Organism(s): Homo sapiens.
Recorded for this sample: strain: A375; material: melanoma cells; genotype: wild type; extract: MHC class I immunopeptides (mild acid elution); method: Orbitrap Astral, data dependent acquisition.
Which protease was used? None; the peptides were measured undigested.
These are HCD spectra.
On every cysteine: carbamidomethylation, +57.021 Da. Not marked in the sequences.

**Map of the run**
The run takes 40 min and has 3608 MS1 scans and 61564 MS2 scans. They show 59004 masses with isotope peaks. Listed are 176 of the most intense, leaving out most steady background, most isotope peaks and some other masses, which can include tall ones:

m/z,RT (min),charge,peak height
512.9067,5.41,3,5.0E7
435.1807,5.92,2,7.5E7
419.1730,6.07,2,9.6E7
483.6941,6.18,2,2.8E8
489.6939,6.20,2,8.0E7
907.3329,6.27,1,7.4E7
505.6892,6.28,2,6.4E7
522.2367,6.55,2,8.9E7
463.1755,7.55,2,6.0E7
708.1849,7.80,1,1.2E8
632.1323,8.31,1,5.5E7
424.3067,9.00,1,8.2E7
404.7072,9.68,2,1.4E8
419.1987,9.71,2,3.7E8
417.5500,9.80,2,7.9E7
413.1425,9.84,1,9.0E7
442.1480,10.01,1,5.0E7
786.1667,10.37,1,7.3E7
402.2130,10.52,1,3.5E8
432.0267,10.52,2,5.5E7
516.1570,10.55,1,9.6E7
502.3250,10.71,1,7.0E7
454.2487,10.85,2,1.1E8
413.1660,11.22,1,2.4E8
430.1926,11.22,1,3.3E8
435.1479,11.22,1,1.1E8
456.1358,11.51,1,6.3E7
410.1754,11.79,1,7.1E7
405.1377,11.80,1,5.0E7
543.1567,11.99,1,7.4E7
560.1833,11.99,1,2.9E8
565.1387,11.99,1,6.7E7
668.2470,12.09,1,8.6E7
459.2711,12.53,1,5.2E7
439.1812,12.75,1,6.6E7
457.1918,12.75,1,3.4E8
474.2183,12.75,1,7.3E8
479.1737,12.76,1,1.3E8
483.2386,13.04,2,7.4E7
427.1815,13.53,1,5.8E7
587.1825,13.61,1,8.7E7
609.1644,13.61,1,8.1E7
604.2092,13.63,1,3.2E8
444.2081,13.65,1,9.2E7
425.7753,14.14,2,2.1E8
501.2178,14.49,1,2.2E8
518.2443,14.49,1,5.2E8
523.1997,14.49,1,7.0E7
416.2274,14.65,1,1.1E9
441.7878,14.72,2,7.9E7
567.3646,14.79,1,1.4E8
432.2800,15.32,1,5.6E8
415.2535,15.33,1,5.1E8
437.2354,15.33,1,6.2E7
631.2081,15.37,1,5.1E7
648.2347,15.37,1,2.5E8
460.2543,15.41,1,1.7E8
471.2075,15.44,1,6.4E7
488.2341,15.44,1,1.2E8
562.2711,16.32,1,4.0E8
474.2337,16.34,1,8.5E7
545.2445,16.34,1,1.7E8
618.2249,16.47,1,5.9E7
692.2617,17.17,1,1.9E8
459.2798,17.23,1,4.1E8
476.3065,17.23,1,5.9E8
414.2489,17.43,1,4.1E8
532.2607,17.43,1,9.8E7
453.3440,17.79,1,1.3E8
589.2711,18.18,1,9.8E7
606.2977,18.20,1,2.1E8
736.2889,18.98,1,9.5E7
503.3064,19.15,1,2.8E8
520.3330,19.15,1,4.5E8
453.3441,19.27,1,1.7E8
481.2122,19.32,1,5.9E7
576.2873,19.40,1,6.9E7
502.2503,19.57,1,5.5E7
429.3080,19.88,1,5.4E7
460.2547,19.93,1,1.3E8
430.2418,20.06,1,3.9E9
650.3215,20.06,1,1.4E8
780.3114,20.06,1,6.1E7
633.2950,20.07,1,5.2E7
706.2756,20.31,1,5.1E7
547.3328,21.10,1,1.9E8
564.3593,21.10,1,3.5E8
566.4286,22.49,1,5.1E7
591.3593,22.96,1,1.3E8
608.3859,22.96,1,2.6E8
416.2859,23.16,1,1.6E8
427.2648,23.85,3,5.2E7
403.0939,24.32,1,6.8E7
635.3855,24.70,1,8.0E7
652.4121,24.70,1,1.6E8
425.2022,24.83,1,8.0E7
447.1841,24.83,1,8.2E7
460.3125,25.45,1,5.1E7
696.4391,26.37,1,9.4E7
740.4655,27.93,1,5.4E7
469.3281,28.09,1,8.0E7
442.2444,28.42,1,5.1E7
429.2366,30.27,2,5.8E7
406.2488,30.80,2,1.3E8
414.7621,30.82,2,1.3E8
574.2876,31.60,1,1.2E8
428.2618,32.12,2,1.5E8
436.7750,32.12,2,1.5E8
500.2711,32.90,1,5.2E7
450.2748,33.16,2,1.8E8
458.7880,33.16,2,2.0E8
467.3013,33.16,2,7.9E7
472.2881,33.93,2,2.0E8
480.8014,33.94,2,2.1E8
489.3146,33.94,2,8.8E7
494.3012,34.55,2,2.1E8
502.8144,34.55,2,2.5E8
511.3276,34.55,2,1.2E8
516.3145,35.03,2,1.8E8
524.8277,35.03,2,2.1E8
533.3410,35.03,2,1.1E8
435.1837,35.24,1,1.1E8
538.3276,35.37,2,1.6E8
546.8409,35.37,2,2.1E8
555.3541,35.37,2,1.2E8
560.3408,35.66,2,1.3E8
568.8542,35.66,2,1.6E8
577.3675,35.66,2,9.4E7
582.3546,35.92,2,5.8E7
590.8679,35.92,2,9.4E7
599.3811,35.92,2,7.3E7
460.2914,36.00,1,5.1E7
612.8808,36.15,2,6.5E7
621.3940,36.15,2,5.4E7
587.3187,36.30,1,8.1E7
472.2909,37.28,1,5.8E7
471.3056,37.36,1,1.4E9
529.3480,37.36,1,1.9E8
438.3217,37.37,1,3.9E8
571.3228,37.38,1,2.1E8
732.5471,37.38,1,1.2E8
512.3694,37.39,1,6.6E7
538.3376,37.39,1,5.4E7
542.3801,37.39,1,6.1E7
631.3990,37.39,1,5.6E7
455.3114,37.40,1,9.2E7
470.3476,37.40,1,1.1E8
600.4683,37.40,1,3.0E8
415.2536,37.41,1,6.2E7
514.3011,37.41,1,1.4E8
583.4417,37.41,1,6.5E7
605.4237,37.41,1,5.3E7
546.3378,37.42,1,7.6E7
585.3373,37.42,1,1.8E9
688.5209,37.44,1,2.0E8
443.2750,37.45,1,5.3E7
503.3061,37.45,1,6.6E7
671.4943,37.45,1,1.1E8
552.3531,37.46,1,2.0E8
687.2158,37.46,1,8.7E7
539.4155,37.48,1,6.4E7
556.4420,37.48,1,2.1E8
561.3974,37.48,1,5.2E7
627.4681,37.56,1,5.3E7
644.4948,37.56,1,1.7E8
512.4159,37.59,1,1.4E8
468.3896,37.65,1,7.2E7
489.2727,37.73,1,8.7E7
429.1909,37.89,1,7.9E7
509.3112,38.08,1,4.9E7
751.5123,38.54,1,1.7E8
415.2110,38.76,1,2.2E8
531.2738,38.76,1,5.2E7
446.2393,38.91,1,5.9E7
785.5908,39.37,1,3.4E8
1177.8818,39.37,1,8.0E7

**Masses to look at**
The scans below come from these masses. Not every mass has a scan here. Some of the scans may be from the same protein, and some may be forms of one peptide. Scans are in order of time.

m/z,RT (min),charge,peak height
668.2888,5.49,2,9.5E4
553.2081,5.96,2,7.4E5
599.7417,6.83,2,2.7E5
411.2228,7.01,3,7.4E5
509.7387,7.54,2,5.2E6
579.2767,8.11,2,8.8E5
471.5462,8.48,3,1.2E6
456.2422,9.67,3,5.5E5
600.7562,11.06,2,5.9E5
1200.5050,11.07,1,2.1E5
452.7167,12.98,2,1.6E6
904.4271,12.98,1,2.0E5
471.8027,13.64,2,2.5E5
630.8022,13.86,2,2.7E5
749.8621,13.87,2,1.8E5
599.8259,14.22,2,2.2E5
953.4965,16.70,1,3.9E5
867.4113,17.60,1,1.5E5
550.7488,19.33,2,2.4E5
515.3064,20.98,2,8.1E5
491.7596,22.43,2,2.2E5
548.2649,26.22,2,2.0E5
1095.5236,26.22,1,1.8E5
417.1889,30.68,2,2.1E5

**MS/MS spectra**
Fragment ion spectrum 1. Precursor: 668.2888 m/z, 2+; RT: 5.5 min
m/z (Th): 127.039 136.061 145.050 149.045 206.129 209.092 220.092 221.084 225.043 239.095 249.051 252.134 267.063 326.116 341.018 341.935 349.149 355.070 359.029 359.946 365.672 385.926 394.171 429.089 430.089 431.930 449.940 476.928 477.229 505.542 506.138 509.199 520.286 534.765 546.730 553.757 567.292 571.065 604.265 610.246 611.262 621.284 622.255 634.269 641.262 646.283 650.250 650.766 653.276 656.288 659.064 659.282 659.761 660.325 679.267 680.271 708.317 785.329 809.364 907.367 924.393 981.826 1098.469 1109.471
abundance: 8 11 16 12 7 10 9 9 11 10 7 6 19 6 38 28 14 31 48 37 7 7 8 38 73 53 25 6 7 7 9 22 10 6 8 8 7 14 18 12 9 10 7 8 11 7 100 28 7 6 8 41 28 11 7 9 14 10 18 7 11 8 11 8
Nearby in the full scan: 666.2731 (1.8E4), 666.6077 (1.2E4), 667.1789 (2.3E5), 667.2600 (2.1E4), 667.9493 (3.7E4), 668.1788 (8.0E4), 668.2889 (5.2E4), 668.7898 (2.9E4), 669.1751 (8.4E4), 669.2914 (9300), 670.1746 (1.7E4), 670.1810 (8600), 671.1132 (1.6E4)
Top candidate: EPANDTSGSKENS 99%
Source protein: Large ribosomal subunit protein bL32m (MRPL32, Q9BYC8)
Ion assignments: 209.092 (b2-H2O), 220.092 (y2), 394.171 (b4-H2O), 477.229 (y4), 509.199 (b5-H2O), 546.730 (y11-NH3^2), 610.246 (b6-H2O), 621.284 (y6), 659.282 (precursor-H2O^2), 708.317 (y7), 809.364 (y8), 907.367 (y9-NH3), 924.393 (y9), 1098.469 (b11-H2O), 1109.471 (y11)

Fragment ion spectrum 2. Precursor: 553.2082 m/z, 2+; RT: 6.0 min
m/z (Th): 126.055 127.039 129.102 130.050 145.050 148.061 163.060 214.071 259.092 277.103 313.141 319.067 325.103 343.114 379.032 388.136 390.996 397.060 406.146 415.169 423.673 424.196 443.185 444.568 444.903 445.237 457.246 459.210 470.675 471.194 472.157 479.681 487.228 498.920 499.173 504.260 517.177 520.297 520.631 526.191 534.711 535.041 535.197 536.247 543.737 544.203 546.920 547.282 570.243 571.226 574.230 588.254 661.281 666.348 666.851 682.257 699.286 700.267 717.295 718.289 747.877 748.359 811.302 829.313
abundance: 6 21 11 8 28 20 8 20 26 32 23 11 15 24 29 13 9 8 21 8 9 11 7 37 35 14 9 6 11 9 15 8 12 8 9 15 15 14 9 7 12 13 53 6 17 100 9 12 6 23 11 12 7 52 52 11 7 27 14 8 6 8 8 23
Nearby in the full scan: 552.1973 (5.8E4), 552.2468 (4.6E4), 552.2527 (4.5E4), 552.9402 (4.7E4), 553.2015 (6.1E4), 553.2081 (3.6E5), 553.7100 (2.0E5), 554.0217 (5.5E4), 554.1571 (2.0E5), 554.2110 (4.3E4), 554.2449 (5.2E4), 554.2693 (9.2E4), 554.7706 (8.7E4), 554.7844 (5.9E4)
Top candidate: FNHDGEEEE 98%
Source protein: Zinc finger CCCH domain-containing protein 14 (ZC3H14, Q6PJT7)
Ion assignments: 130.050 (y1-H2O), 148.061 (y1), 259.092 (y2-H2O), 277.103 (y2), 388.136 (y3-H2O), 406.146 (y3), 470.675 (b8-H2O^2), 479.681 (b8^2), 517.177 (y4-H2O), 544.203 (precursor-H2O^2), 571.226 (b5), 682.257 (b6-H2O), 700.267 (b6), 811.302 (b7-H2O), 829.313 (b7)

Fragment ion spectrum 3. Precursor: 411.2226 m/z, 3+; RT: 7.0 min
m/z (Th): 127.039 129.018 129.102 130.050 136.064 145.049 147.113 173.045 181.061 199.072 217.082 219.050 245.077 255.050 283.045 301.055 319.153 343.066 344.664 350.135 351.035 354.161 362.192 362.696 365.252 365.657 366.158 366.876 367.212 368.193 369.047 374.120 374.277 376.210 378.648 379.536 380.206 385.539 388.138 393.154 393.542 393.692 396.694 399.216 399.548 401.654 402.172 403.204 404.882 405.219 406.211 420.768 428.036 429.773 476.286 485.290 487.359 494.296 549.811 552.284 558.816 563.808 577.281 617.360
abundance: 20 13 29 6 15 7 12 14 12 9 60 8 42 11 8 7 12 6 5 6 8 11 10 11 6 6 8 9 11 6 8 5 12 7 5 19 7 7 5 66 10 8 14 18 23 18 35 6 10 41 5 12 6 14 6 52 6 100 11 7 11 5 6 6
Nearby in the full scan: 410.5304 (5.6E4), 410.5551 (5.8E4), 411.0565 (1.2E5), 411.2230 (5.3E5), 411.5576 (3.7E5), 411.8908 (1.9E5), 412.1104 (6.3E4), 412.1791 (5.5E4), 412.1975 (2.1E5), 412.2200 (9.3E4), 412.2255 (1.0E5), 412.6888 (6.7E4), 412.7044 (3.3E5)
Top candidate: DEEENKLVKK 99%
Source protein: Septin-7 (SEPTIN7, Q16181)
Ion assignments: 129.102 (y1-H2O), 147.113 (y1), 217.082 (a2), 245.077 (b2), 365.252 (y6^2), 374.120 (b3), 374.277 (y3), 388.138 (internal-EEE), 405.219 (precursor-H2O^3), 420.768 (y7-H2O^2), 429.773 (y7^2), 485.290 (y8-H2O^2), 487.359 (y4), 494.296 (y8^2), 549.811 (y9-H2O^2), 558.816 (y9^2)

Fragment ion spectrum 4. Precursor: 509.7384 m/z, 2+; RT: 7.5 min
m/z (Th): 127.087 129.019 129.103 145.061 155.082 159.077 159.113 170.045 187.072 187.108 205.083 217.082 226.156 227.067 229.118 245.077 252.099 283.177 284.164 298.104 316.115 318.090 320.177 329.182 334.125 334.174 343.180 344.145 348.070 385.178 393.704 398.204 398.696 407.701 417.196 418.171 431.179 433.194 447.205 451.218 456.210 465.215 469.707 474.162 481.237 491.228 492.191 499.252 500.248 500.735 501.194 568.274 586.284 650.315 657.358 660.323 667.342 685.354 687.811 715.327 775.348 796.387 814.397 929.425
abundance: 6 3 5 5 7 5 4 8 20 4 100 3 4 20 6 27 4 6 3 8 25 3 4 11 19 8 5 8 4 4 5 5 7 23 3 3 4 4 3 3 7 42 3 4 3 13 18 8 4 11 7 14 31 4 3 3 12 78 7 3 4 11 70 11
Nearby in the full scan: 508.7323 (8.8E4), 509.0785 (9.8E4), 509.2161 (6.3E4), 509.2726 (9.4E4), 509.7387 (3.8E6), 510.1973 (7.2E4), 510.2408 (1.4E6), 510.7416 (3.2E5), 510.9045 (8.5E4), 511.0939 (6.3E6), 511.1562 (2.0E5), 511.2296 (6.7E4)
Top candidate: GPKDTSVEDA 99%
Source protein: Large ribosomal subunit protein uL24m (MRPL24, Q96A35)
Ion assignments: 127.087 (a2), 155.082 (b2), 159.113 (internal-SV-CO), 187.072 (y2-H2O), 187.108 (internal-SV), 205.083 (y2), 217.082 (internal-DT), 226.156 (internal-PK), 227.067 (internal-ED-H2O), 229.118 (internal-VE), 245.077 (internal-ED), 283.177 (b3), 316.115 (y3-H2O), 334.125 (y3), 334.174 (b7-H2O^2), 343.180 (b7^2), 344.145 (internal-VED), 398.204 (b4), 398.696 (b8-H2O^2), 407.701 (b8^2), 417.196 (internal-TSVE), 431.179 (internal-SVED), 433.194 (y4), 456.210 (b9-H2O^2), 465.215 (b9^2), 481.237 (b5-H2O), 499.252 (b5), 500.735 (precursor-H2O^2), 568.274 (b6-H2O), 586.284 (b6), 657.358 (a7), 667.342 (b7-H2O), 685.354 (b7), 796.387 (b8-H2O), 814.397 (b8), 929.425 (b9)

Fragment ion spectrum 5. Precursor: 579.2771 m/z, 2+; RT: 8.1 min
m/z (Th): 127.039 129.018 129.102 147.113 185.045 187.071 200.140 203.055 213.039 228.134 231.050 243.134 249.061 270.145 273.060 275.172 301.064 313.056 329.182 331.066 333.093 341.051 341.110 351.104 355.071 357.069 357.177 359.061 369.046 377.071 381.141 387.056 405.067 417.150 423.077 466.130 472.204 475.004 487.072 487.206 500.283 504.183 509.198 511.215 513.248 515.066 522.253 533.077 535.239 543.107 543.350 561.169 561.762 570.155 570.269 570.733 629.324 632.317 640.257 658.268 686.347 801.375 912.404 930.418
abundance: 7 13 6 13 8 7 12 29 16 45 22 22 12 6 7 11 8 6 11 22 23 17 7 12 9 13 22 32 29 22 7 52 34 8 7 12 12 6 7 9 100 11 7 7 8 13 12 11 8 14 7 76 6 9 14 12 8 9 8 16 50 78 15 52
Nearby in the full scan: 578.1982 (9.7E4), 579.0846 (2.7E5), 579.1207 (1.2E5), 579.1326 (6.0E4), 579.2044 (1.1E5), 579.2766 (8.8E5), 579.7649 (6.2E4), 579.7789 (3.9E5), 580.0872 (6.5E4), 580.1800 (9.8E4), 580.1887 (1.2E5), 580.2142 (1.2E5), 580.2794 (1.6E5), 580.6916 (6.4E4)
Top candidate: GGLEDGEPQQK 99%
Source protein: Zinc phosphodiesterase ELAC protein 2 (ELAC2, Q9BQ52)
Ion assignments: 129.102 (y1-H2O), 147.113 (y1), 187.071 (internal-GE), 200.140 (a3), 228.134 (b3), 243.134 (internal-LE), 275.172 (y2), 329.182 (a4), 357.177 (b4), 472.204 (b5), 500.283 (y4), 511.215 (b6-H2O), 513.248 (y9-H2O^2), 522.253 (y9^2), 570.269 (precursor-H2O^2), 629.324 (y5), 640.257 (b7-H2O), 658.268 (b7), 686.347 (y6), 801.375 (y7), 912.404 (y8-H2O), 930.418 (y8)

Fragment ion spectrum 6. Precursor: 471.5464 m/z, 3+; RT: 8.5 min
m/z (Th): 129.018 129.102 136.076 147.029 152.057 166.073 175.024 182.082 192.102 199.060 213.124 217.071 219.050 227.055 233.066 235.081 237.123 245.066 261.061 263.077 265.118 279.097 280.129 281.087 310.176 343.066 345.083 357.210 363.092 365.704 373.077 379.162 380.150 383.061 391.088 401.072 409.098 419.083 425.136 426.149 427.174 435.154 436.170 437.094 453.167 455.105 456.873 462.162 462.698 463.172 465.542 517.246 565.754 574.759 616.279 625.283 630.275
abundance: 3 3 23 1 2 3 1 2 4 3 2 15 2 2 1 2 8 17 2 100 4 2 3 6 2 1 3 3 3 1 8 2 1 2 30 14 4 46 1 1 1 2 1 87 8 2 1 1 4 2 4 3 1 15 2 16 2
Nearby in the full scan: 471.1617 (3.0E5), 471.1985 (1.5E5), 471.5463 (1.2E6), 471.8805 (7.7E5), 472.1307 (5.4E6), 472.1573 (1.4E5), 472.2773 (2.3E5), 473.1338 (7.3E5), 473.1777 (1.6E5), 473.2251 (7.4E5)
Top candidate: YTDSSYEEKKY 99%
Source protein: Glutathione S-transferase Mu 4 (GSTM4, Q03013) (or a close relative)
Ion assignments: 136.076 (immonium Y), 182.082 (y1), 237.123 (a2), 265.118 (b2), 310.176 (y2), 465.542 (precursor-H2O^3), 517.246 (y8^2), 565.754 (y9-H2O^2), 574.759 (y9^2), 616.279 (b10^2), 625.283 (y10^2)

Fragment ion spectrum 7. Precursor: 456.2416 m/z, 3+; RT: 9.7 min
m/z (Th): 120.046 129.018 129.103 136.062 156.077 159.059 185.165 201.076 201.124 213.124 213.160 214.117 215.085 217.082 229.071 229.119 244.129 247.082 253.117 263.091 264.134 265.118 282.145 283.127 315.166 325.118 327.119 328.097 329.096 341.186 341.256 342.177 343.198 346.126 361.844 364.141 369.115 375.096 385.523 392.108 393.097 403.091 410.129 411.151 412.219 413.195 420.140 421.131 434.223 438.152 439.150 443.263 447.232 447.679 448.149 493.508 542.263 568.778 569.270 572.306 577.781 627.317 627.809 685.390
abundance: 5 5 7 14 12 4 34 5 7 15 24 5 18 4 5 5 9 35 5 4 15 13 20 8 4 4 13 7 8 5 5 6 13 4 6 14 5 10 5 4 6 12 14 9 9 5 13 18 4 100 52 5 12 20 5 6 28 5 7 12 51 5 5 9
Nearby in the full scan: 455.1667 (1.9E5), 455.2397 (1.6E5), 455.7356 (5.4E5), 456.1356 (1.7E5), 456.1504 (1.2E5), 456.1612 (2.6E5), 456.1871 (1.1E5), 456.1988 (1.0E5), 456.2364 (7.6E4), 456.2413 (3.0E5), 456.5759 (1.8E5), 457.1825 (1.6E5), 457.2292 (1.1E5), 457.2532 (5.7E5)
Top candidate: LVAPDNGSSRTLH 90%
Source protein: RELT-like protein 1 (RELL1, Q8IUW5)
Ion assignments: 156.077 (y1), 185.165 (a2), 213.160 (b2), 342.177 (y6-NH3^2), 361.844 (y10^3), 385.523 (y11^3), 542.263 (y10^2), 568.778 (y11-H2O^2), 569.270 (y11-NH3^2), 577.781 (y11^2), 627.317 (y12^2)

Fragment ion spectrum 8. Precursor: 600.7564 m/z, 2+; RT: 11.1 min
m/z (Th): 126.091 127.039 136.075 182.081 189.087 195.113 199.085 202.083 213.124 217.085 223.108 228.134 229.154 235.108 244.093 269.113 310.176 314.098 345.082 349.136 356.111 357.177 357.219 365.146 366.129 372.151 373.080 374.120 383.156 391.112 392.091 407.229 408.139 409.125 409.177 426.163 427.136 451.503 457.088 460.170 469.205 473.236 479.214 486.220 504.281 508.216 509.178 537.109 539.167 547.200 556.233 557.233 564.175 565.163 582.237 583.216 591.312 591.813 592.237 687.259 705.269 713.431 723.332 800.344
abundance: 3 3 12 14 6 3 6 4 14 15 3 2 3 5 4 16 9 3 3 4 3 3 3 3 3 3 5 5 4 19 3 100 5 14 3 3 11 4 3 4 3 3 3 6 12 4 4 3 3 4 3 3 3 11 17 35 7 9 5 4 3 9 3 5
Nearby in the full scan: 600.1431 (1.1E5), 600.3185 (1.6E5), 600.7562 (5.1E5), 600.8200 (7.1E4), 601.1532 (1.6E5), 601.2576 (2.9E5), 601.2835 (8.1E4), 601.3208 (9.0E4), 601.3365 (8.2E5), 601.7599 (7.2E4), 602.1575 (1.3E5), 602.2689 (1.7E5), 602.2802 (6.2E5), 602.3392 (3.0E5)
Top candidate: DTDQSGTINSY 99%
Source protein: Calpain-3 (CAPN3, P20807)
Ion assignments: 136.075 (immonium Y), 182.081 (y1), 189.087 (a2), 269.113 (y2), 314.098 (b3-H2O), 365.146 (y3-H2O), 366.129 (y3-NH3), 383.156 (y3), 460.170 (b4), 479.214 (y4-NH3), 547.200 (b5), 592.237 (precursor-NH3^2), 687.259 (b7-H2O), 705.269 (b7), 723.332 (y7-H2O), 800.344 (b8-H2O)

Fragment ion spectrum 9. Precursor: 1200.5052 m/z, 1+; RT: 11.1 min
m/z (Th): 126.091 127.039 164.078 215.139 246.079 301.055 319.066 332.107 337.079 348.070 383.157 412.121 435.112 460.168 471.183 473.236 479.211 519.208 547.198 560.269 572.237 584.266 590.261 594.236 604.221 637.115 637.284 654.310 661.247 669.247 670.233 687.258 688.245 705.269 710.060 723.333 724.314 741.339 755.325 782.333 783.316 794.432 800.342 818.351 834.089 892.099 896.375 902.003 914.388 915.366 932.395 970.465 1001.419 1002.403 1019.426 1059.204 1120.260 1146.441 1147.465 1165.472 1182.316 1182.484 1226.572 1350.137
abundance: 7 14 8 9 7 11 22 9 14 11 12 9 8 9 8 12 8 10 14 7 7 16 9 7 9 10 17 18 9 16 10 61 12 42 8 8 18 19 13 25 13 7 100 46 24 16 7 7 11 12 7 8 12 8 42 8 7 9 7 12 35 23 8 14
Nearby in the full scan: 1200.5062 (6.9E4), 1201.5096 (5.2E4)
The same neutral mass as scan 8, at another charge and at about the same time. The peaks in common include that scan's b4, b5, b7 and y3.
Top candidate: DTDQSGTINSY 99%
Source protein: Calpain-3 (CAPN3, P20807)
Ion assignments: 215.139 (internal-TI), 332.107 (b3), 383.157 (y3), 460.168 (b4), 519.208 (a5), 547.198 (b5), 604.221 (b6), 637.284 (y6-NH3), 654.310 (y6), 687.258 (b7-H2O), 688.245 (b7-NH3), 705.269 (b7), 723.333 (y7-H2O), 724.314 (y7-NH3), 741.339 (y7), 800.342 (b8-H2O), 818.351 (b8), 914.388 (b9-H2O), 915.366 (b9-NH3), 932.395 (b9), 1001.419 (b10-H2O), 1002.403 (b10-NH3), 1019.426 (b10), 1182.484 (precursor-H2O)

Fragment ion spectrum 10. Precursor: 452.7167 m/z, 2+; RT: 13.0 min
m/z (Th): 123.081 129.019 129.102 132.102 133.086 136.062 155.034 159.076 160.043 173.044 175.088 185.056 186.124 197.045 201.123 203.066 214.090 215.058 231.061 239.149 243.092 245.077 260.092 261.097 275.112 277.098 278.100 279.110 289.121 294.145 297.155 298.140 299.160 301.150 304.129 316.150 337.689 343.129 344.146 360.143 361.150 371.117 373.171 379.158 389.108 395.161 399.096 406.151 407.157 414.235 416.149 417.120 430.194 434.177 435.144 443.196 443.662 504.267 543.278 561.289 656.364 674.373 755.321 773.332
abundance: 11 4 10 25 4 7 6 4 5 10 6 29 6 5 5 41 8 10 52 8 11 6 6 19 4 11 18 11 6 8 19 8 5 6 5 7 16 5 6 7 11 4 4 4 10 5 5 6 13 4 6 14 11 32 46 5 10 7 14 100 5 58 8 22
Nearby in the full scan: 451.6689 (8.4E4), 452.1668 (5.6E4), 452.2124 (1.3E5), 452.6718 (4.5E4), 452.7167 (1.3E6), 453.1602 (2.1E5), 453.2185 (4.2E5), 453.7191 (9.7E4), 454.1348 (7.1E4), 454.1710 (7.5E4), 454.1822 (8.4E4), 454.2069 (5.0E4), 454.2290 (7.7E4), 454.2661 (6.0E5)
Top candidate: DDLGKDEL 98%
Source protein: Protein disulfide-isomerase A6 (PDIA6, Q15084)
Ion assignments: 132.102 (y1), 186.124 (internal-GK), 203.066 (a2), 231.061 (b2), 245.077 (internal-DE), 301.150 (internal-GKD), 316.150 (a3), 337.689 (y6^2), 344.146 (b3), 373.171 (internal-KDE), 414.235 (internal-DLGK), 430.194 (internal-GKDE), 504.267 (y4), 543.278 (y5-H2O), 561.289 (y5), 656.364 (y6-H2O), 674.373 (y6), 755.321 (b7-H2O), 773.332 (b7)

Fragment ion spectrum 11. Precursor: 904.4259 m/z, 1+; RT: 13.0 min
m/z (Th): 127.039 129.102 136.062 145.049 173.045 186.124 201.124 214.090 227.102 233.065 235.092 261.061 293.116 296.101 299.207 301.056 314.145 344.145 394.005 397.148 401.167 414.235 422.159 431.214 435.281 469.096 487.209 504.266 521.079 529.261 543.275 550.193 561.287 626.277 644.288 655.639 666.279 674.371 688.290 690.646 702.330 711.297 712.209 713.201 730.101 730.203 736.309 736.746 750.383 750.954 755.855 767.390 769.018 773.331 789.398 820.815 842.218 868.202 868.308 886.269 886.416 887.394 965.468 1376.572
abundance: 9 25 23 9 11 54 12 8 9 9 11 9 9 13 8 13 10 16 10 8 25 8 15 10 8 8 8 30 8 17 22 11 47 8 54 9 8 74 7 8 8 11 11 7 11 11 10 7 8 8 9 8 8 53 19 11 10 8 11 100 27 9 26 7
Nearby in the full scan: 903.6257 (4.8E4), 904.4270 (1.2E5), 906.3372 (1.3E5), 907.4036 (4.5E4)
Same neutral mass as scan 10, in a different charge state and at about the same time. Recurring here: that scan's b3, b7, y4, y5 and y6.
Top candidate: DDLGKDEL 99%
Source protein: Protein disulfide-isomerase A6 (PDIA6, Q15084)
Ion assignments: 299.207 (internal-LGK), 344.145 (b3), 401.167 (b4), 414.235 (internal-DLGK), 504.266 (y4), 529.261 (b5), 543.275 (y5-H2O), 561.287 (y5), 626.277 (b6-H2O), 644.288 (b6), 674.371 (y6), 773.331 (b7), 789.398 (y7), 886.416 (precursor-H2O), 887.394 (precursor-NH3)

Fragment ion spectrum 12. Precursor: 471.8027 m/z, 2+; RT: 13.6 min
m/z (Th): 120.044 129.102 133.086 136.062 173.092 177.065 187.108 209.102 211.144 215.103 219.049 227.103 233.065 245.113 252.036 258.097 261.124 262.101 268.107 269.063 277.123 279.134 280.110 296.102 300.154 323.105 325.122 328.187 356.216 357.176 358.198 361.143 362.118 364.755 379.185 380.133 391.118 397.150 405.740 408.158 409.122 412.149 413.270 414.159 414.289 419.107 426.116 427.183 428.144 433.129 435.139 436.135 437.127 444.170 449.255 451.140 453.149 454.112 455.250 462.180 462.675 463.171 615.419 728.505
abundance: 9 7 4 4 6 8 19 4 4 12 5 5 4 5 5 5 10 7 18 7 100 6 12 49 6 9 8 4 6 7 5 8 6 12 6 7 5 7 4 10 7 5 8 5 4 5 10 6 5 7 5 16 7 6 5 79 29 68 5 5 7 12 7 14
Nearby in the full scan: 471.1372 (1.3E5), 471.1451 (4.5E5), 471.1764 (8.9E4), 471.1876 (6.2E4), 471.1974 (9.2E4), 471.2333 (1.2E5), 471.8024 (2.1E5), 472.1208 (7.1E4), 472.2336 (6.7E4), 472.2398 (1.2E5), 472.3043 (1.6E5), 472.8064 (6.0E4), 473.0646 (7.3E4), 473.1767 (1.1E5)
Top candidate: DVIQIVKK 85%; none of these 15%
Source protein: Developmentally-regulated GTP-binding protein 1 (DRG1, Q9Y295) (or a close relative)
Ion assignments: 129.102 (y1-H2O), 187.108 (a2), 215.103 (b2), 328.187 (b3), 364.755 (y6^2), 414.289 (y7^2), 615.419 (y5), 728.505 (y6)

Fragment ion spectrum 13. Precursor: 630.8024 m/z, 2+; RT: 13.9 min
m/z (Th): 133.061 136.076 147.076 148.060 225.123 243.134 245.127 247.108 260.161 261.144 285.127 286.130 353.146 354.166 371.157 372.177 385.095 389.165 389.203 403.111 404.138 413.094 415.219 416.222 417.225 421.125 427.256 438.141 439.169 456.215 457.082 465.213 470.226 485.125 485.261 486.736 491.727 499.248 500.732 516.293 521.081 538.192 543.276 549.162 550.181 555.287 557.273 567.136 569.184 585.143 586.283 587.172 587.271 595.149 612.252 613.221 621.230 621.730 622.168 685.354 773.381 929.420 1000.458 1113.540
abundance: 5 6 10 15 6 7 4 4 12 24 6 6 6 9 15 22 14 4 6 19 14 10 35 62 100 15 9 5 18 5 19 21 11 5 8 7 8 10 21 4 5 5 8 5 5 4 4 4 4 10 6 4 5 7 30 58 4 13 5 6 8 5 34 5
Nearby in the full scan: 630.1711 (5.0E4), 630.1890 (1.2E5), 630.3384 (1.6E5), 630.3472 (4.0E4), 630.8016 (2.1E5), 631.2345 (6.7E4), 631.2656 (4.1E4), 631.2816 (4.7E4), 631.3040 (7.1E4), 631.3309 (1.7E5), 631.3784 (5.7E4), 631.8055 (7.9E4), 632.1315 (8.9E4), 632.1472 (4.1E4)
Relative to scan 4, this peptide measures about 242.13 Da heavier. Recurring here: scan 4's b5, b6, b7, b9 and b9^2.
Top candidate: GPKDTSVEDALE 99%
Source protein: Large ribosomal subunit protein uL24m (MRPL24, Q96A35)
Ion assignments: 148.060 (y1), 243.134 (y2-H2O), 261.144 (y2), 465.213 (b9^2), 491.727 (b10-H2O^2), 499.248 (b5), 500.732 (b10^2), 557.273 (b11^2), 586.283 (b6), 685.354 (b7), 929.420 (b9), 1000.458 (b10), 1113.540 (b11)

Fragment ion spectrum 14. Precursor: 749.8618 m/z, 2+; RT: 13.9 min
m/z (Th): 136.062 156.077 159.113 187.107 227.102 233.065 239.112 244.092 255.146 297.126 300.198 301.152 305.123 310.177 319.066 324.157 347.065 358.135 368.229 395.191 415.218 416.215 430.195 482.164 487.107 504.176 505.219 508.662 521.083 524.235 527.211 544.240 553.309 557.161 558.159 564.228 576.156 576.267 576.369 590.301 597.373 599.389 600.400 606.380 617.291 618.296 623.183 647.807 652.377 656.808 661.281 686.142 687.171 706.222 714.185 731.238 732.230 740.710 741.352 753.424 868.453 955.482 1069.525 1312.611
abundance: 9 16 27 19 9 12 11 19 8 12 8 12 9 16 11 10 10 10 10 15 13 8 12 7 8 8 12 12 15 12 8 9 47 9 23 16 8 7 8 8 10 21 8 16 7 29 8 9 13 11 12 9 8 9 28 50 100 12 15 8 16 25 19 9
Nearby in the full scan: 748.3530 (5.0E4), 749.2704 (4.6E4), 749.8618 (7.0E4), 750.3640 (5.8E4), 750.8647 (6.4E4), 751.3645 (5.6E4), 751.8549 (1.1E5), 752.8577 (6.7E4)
Top candidate: SVNENSDTVGQIVH 99%
Source protein: RELT-like protein 1 (RELL1, Q8IUW5)
Ion assignments: 156.077 (y1), 159.113 (a2), 187.107 (b2), 255.146 (y2), 301.152 (b3), 358.135 (internal-NEN), 368.229 (y3), 430.195 (b4), 527.211 (b5-NH3), 544.240 (b5), 553.309 (y5), 647.807 (y12-H2O^2), 652.377 (y6), 656.808 (y12^2), 741.352 (precursor-NH3^2), 753.424 (y7), 868.453 (y8), 955.482 (y9), 1069.525 (y10), 1312.611 (y12)

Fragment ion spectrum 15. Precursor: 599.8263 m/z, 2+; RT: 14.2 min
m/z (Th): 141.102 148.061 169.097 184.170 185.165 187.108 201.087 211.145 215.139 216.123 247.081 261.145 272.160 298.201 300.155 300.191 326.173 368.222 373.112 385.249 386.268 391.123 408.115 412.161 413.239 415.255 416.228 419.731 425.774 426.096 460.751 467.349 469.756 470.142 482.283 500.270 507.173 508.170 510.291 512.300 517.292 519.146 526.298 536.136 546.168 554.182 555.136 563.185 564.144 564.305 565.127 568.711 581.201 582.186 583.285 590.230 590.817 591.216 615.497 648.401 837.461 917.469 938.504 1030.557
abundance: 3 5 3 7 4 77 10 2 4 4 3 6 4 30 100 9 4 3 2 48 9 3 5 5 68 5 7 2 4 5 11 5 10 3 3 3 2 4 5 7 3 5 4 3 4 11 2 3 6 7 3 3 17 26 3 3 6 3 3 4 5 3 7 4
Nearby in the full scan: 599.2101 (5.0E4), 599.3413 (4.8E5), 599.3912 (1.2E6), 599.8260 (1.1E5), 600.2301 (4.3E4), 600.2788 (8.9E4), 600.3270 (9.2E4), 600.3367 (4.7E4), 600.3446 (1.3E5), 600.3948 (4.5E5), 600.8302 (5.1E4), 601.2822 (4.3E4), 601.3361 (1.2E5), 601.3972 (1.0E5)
Top candidate: APIDRVGQTIE 90%
Source protein: Heterogeneous nuclear ribonucleoprotein M (HNRNPM, P52272)
Ion assignments: 141.102 (a2), 148.061 (y1), 169.097 (b2), 261.145 (y2), 460.751 (b9-H2O^2), 469.756 (b9^2), 517.292 (b10-H2O^2), 526.298 (b10^2), 564.305 (y10^2), 590.817 (precursor-H2O^2), 837.461 (b8), 917.469 (y8), 938.504 (b9), 1030.557 (y9)

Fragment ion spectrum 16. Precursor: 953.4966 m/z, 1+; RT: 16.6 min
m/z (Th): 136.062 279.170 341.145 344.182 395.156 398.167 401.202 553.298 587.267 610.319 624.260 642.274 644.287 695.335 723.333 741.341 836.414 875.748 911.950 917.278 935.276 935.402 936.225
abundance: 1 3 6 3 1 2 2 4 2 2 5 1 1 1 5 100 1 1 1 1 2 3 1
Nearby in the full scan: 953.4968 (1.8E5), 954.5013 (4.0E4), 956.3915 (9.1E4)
Top candidate: LVPGGEGPEV 99%
Source protein: U6 snRNA-associated Sm-like protein LSm5 (LSM5, Q9Y4Y9)
Ion assignments: 341.145 (internal-PGGE), 344.182 (y3), 398.167 (internal-PGGEG), 401.202 (y4), 553.298 (b6), 587.267 (y6), 610.319 (b7), 644.287 (y7), 723.333 (y8-H2O), 741.341 (y8), 836.414 (b9)

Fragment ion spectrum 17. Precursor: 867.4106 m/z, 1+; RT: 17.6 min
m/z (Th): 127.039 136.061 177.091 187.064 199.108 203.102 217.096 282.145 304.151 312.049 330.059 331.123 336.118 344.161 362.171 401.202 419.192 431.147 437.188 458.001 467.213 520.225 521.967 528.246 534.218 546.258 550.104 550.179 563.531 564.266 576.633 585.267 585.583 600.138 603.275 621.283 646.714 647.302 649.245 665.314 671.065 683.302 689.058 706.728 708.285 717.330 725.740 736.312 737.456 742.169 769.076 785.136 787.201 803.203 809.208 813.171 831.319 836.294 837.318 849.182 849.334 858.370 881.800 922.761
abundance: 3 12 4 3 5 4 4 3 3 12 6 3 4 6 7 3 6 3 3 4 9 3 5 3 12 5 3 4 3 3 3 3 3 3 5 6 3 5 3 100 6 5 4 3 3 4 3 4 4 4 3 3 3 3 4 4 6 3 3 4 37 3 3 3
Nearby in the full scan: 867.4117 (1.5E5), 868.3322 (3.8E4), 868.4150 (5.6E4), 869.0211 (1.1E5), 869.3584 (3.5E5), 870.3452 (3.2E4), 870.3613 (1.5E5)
Top candidate: TTPTYGDL 90%; TTTYPTPS 10%
The evidence is split between these peptides.
Ion assignments, taking the likeliest candidate: 203.102 (b2), 304.151 (y3), 336.118 (internal-YGD), 344.161 (internal-PTY-H2O), 362.171 (internal-PTY), 401.202 (b4), 419.192 (internal-PTYG), 467.213 (y4), 534.218 (internal-PTYGD), 546.258 (b5-H2O), 564.266 (b5), 603.275 (b6-H2O), 621.283 (b6), 647.302 (y6-H2O), 665.314 (y6), 736.312 (b7)

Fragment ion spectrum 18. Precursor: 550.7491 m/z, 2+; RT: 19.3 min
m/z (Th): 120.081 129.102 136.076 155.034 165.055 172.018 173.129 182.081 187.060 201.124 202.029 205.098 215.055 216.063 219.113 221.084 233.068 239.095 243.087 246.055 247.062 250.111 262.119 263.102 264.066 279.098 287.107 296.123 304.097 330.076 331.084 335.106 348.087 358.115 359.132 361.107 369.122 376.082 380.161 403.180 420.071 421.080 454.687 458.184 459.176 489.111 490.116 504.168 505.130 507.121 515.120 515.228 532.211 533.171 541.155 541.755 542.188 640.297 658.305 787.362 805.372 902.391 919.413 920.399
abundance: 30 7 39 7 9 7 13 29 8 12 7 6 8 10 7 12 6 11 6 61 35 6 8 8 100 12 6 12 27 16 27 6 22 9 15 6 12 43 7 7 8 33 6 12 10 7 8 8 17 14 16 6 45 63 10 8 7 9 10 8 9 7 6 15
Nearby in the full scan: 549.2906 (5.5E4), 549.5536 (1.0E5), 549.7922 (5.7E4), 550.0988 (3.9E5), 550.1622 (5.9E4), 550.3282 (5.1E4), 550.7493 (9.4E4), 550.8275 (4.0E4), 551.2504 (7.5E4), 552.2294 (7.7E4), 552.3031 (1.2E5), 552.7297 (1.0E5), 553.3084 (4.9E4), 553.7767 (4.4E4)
Top candidate: VTDSGPTFNY 99%
Source protein: DNA topoisomerase 2-alpha (TOP2A, P11388)
Ion assignments: 120.081 (immonium F), 136.076 (immonium Y), 173.129 (a2), 182.081 (y1), 201.124 (b2), 279.098 (y2-NH3), 296.123 (y2), 403.180 (b4), 640.297 (b7-H2O), 658.305 (b7), 787.362 (b8-H2O), 805.372 (b8), 902.391 (b9-NH3), 919.413 (b9)

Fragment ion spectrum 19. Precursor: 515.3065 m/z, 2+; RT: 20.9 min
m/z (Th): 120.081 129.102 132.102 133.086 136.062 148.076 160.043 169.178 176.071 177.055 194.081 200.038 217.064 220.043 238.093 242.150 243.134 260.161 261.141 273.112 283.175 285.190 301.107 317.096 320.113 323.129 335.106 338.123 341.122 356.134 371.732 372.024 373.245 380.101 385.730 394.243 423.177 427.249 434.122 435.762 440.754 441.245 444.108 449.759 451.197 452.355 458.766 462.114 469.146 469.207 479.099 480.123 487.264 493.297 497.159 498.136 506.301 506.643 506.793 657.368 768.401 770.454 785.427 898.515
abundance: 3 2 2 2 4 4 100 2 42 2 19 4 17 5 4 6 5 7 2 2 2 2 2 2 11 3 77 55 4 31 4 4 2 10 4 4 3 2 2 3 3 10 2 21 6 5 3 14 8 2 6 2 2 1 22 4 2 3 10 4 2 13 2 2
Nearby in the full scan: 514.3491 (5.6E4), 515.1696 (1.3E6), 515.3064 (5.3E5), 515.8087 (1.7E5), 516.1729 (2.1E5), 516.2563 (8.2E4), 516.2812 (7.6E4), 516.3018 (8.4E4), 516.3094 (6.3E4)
Top candidate: KRSDGLLQL 90%
Source protein: Pleckstrin homology-like domain family A member 1 (PHLDA1, Q8WV24)
Ion assignments: 132.102 (y1), 242.150 (y2-H2O), 243.134 (y2-NH3), 260.161 (y2), 373.245 (y3), 385.730 (b7^2), 440.754 (b8-H2O^2), 441.245 (b8-NH3^2), 449.759 (b8^2), 487.264 (b4), 506.301 (precursor-H2O^2), 506.793 (precursor-NH3^2), 657.368 (b6), 770.454 (b7), 898.515 (b8)

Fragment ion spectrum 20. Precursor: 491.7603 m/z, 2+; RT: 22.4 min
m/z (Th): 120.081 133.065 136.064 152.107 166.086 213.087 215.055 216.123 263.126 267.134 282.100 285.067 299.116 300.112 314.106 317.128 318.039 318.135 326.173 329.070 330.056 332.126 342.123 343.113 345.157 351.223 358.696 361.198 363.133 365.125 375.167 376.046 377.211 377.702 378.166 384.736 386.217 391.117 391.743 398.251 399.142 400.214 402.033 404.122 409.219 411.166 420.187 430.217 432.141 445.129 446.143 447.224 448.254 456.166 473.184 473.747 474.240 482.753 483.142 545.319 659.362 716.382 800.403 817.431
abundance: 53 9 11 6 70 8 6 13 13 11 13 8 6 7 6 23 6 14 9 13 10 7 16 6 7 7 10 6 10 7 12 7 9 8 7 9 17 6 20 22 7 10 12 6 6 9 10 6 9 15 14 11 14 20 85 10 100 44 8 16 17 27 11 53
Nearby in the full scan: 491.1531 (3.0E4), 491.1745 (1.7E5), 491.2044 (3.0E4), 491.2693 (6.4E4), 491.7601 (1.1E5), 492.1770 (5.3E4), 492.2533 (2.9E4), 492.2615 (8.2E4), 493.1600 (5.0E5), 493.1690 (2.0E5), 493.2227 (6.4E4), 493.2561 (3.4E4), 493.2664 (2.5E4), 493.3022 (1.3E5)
Top candidate: RQIFNGTF 95%
Source protein: Large ribosomal subunit protein uL30 (RPL7, P18124)
Ion assignments: 120.081 (immonium F), 166.086 (y1), 267.134 (y2), 358.696 (b6^2), 398.251 (b3), 400.214 (b7-H2O^2), 409.219 (b7^2), 420.187 (y4-H2O), 482.753 (precursor-H2O^2), 545.319 (b4), 659.362 (b5), 716.382 (b6), 800.403 (b7-NH3), 817.431 (b7)

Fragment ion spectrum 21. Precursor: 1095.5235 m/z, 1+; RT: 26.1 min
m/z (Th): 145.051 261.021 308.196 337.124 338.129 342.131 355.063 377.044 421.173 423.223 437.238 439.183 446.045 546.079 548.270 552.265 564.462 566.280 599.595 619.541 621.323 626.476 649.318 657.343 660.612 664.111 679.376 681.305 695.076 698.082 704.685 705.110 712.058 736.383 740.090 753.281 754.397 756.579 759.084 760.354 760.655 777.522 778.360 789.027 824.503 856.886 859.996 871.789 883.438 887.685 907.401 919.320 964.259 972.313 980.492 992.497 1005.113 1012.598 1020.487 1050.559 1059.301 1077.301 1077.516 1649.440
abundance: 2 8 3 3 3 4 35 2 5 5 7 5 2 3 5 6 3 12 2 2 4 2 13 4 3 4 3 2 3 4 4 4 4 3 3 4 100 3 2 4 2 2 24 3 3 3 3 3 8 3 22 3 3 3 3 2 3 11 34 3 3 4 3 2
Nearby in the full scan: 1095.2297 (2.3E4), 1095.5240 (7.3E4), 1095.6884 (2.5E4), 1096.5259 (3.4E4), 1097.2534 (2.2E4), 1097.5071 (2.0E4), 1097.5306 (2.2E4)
Top candidate: DPEPPLEELG 99%
Source protein: Pyruvate dehydrogenase E1 component subunit alpha, somatic form, mitochondrial (PDHA1, P08559)
Ion assignments: 308.196 (internal-PPL), 342.131 (b3), 437.238 (internal-EPPL), 439.183 (b4), 566.280 (internal-PPLEE), 621.323 (a6), 649.318 (b6), 657.343 (y6), 736.383 (y7-H2O), 754.397 (y7), 760.354 (b7-H2O), 778.360 (b7), 883.438 (y8), 907.401 (b8), 980.492 (y9), 992.497 (a9), 1020.487 (b9), 1077.516 (precursor-H2O)

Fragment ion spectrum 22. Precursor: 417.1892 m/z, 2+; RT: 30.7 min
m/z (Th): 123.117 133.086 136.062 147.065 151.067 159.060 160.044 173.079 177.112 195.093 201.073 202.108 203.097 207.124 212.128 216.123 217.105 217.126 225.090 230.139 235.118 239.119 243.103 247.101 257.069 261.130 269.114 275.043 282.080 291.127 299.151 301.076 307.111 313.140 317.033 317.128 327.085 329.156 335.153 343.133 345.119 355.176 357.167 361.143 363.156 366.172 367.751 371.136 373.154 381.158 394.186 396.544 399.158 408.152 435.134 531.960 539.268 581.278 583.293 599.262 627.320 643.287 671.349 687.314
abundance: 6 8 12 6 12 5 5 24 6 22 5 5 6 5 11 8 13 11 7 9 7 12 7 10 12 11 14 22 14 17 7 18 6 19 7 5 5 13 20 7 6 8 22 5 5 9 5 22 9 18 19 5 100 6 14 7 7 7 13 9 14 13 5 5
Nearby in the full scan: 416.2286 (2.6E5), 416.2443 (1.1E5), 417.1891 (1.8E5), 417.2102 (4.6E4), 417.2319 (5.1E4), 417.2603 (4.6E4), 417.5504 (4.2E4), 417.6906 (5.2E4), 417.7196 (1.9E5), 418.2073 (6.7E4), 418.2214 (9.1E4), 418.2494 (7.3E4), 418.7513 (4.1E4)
Top candidate: no reliable match

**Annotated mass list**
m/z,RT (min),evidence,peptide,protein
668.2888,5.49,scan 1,EPANDTSGSKENS,MRPL32
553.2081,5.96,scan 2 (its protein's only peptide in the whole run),FNHDGEEEE,ZC3H14 (rests on one peptide)
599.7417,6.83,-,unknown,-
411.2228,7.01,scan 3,DEEENKLVKK,SEPTIN7
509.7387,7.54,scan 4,GPKDTSVEDA,MRPL24
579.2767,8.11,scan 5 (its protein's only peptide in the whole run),GGLEDGEPQQK,ELAC2 (rests on one peptide)
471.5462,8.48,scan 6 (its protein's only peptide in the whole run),YTDSSYEEKKY,GSTM4 (or a close relative) (rests on one peptide)
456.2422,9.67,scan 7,LVAPDNGSSRTLH,RELL1
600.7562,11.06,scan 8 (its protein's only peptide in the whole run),DTDQSGTINSY,CAPN3 (rests on one peptide)
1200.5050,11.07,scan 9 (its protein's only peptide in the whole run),DTDQSGTINSY,CAPN3 (rests on one peptide)
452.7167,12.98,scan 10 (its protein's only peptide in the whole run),DDLGKDEL,PDIA6 (rests on one peptide)
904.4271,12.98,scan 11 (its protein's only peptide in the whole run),DDLGKDEL,PDIA6 (rests on one peptide)
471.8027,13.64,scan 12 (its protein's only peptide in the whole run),DVIQIVKK,DRG1 (or a close relative) (rests on one peptide)
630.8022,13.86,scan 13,GPKDTSVEDALE,MRPL24
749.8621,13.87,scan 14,SVNENSDTVGQIVH,RELL1
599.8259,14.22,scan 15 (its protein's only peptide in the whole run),APIDRVGQTIE,HNRNPM (rests on one peptide)
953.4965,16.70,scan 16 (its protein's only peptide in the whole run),LVPGGEGPEV,LSM5 (rests on one peptide)
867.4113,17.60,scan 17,TTPTYGDL,-
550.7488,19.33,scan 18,VTDSGPTFNY,TOP2A
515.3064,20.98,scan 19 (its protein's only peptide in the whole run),KRSDGLLQL,PHLDA1 (rests on one peptide)
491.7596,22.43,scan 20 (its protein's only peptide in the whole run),RQIFNGTF,RPL7 (rests on one peptide)
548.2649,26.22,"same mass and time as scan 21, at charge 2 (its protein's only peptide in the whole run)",DPEPPLEELG,PDHA1 (rests on one peptide)
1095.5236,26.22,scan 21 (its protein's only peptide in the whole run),DPEPPLEELG,PDHA1 (rests on one peptide)
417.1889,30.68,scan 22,unknown,-

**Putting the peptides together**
- Scans 4 and 13: 2 peptides of Large ribosomal subunit protein uL24m (MRPL24, Q96A35). These scans cover residues 173-184 of its 216 residues.
- Scans 7 and 14: 2 peptides of RELT-like protein 1 (RELL1, Q8IUW5). These scans cover residues 26-38 and 109-122 of its 271 residues.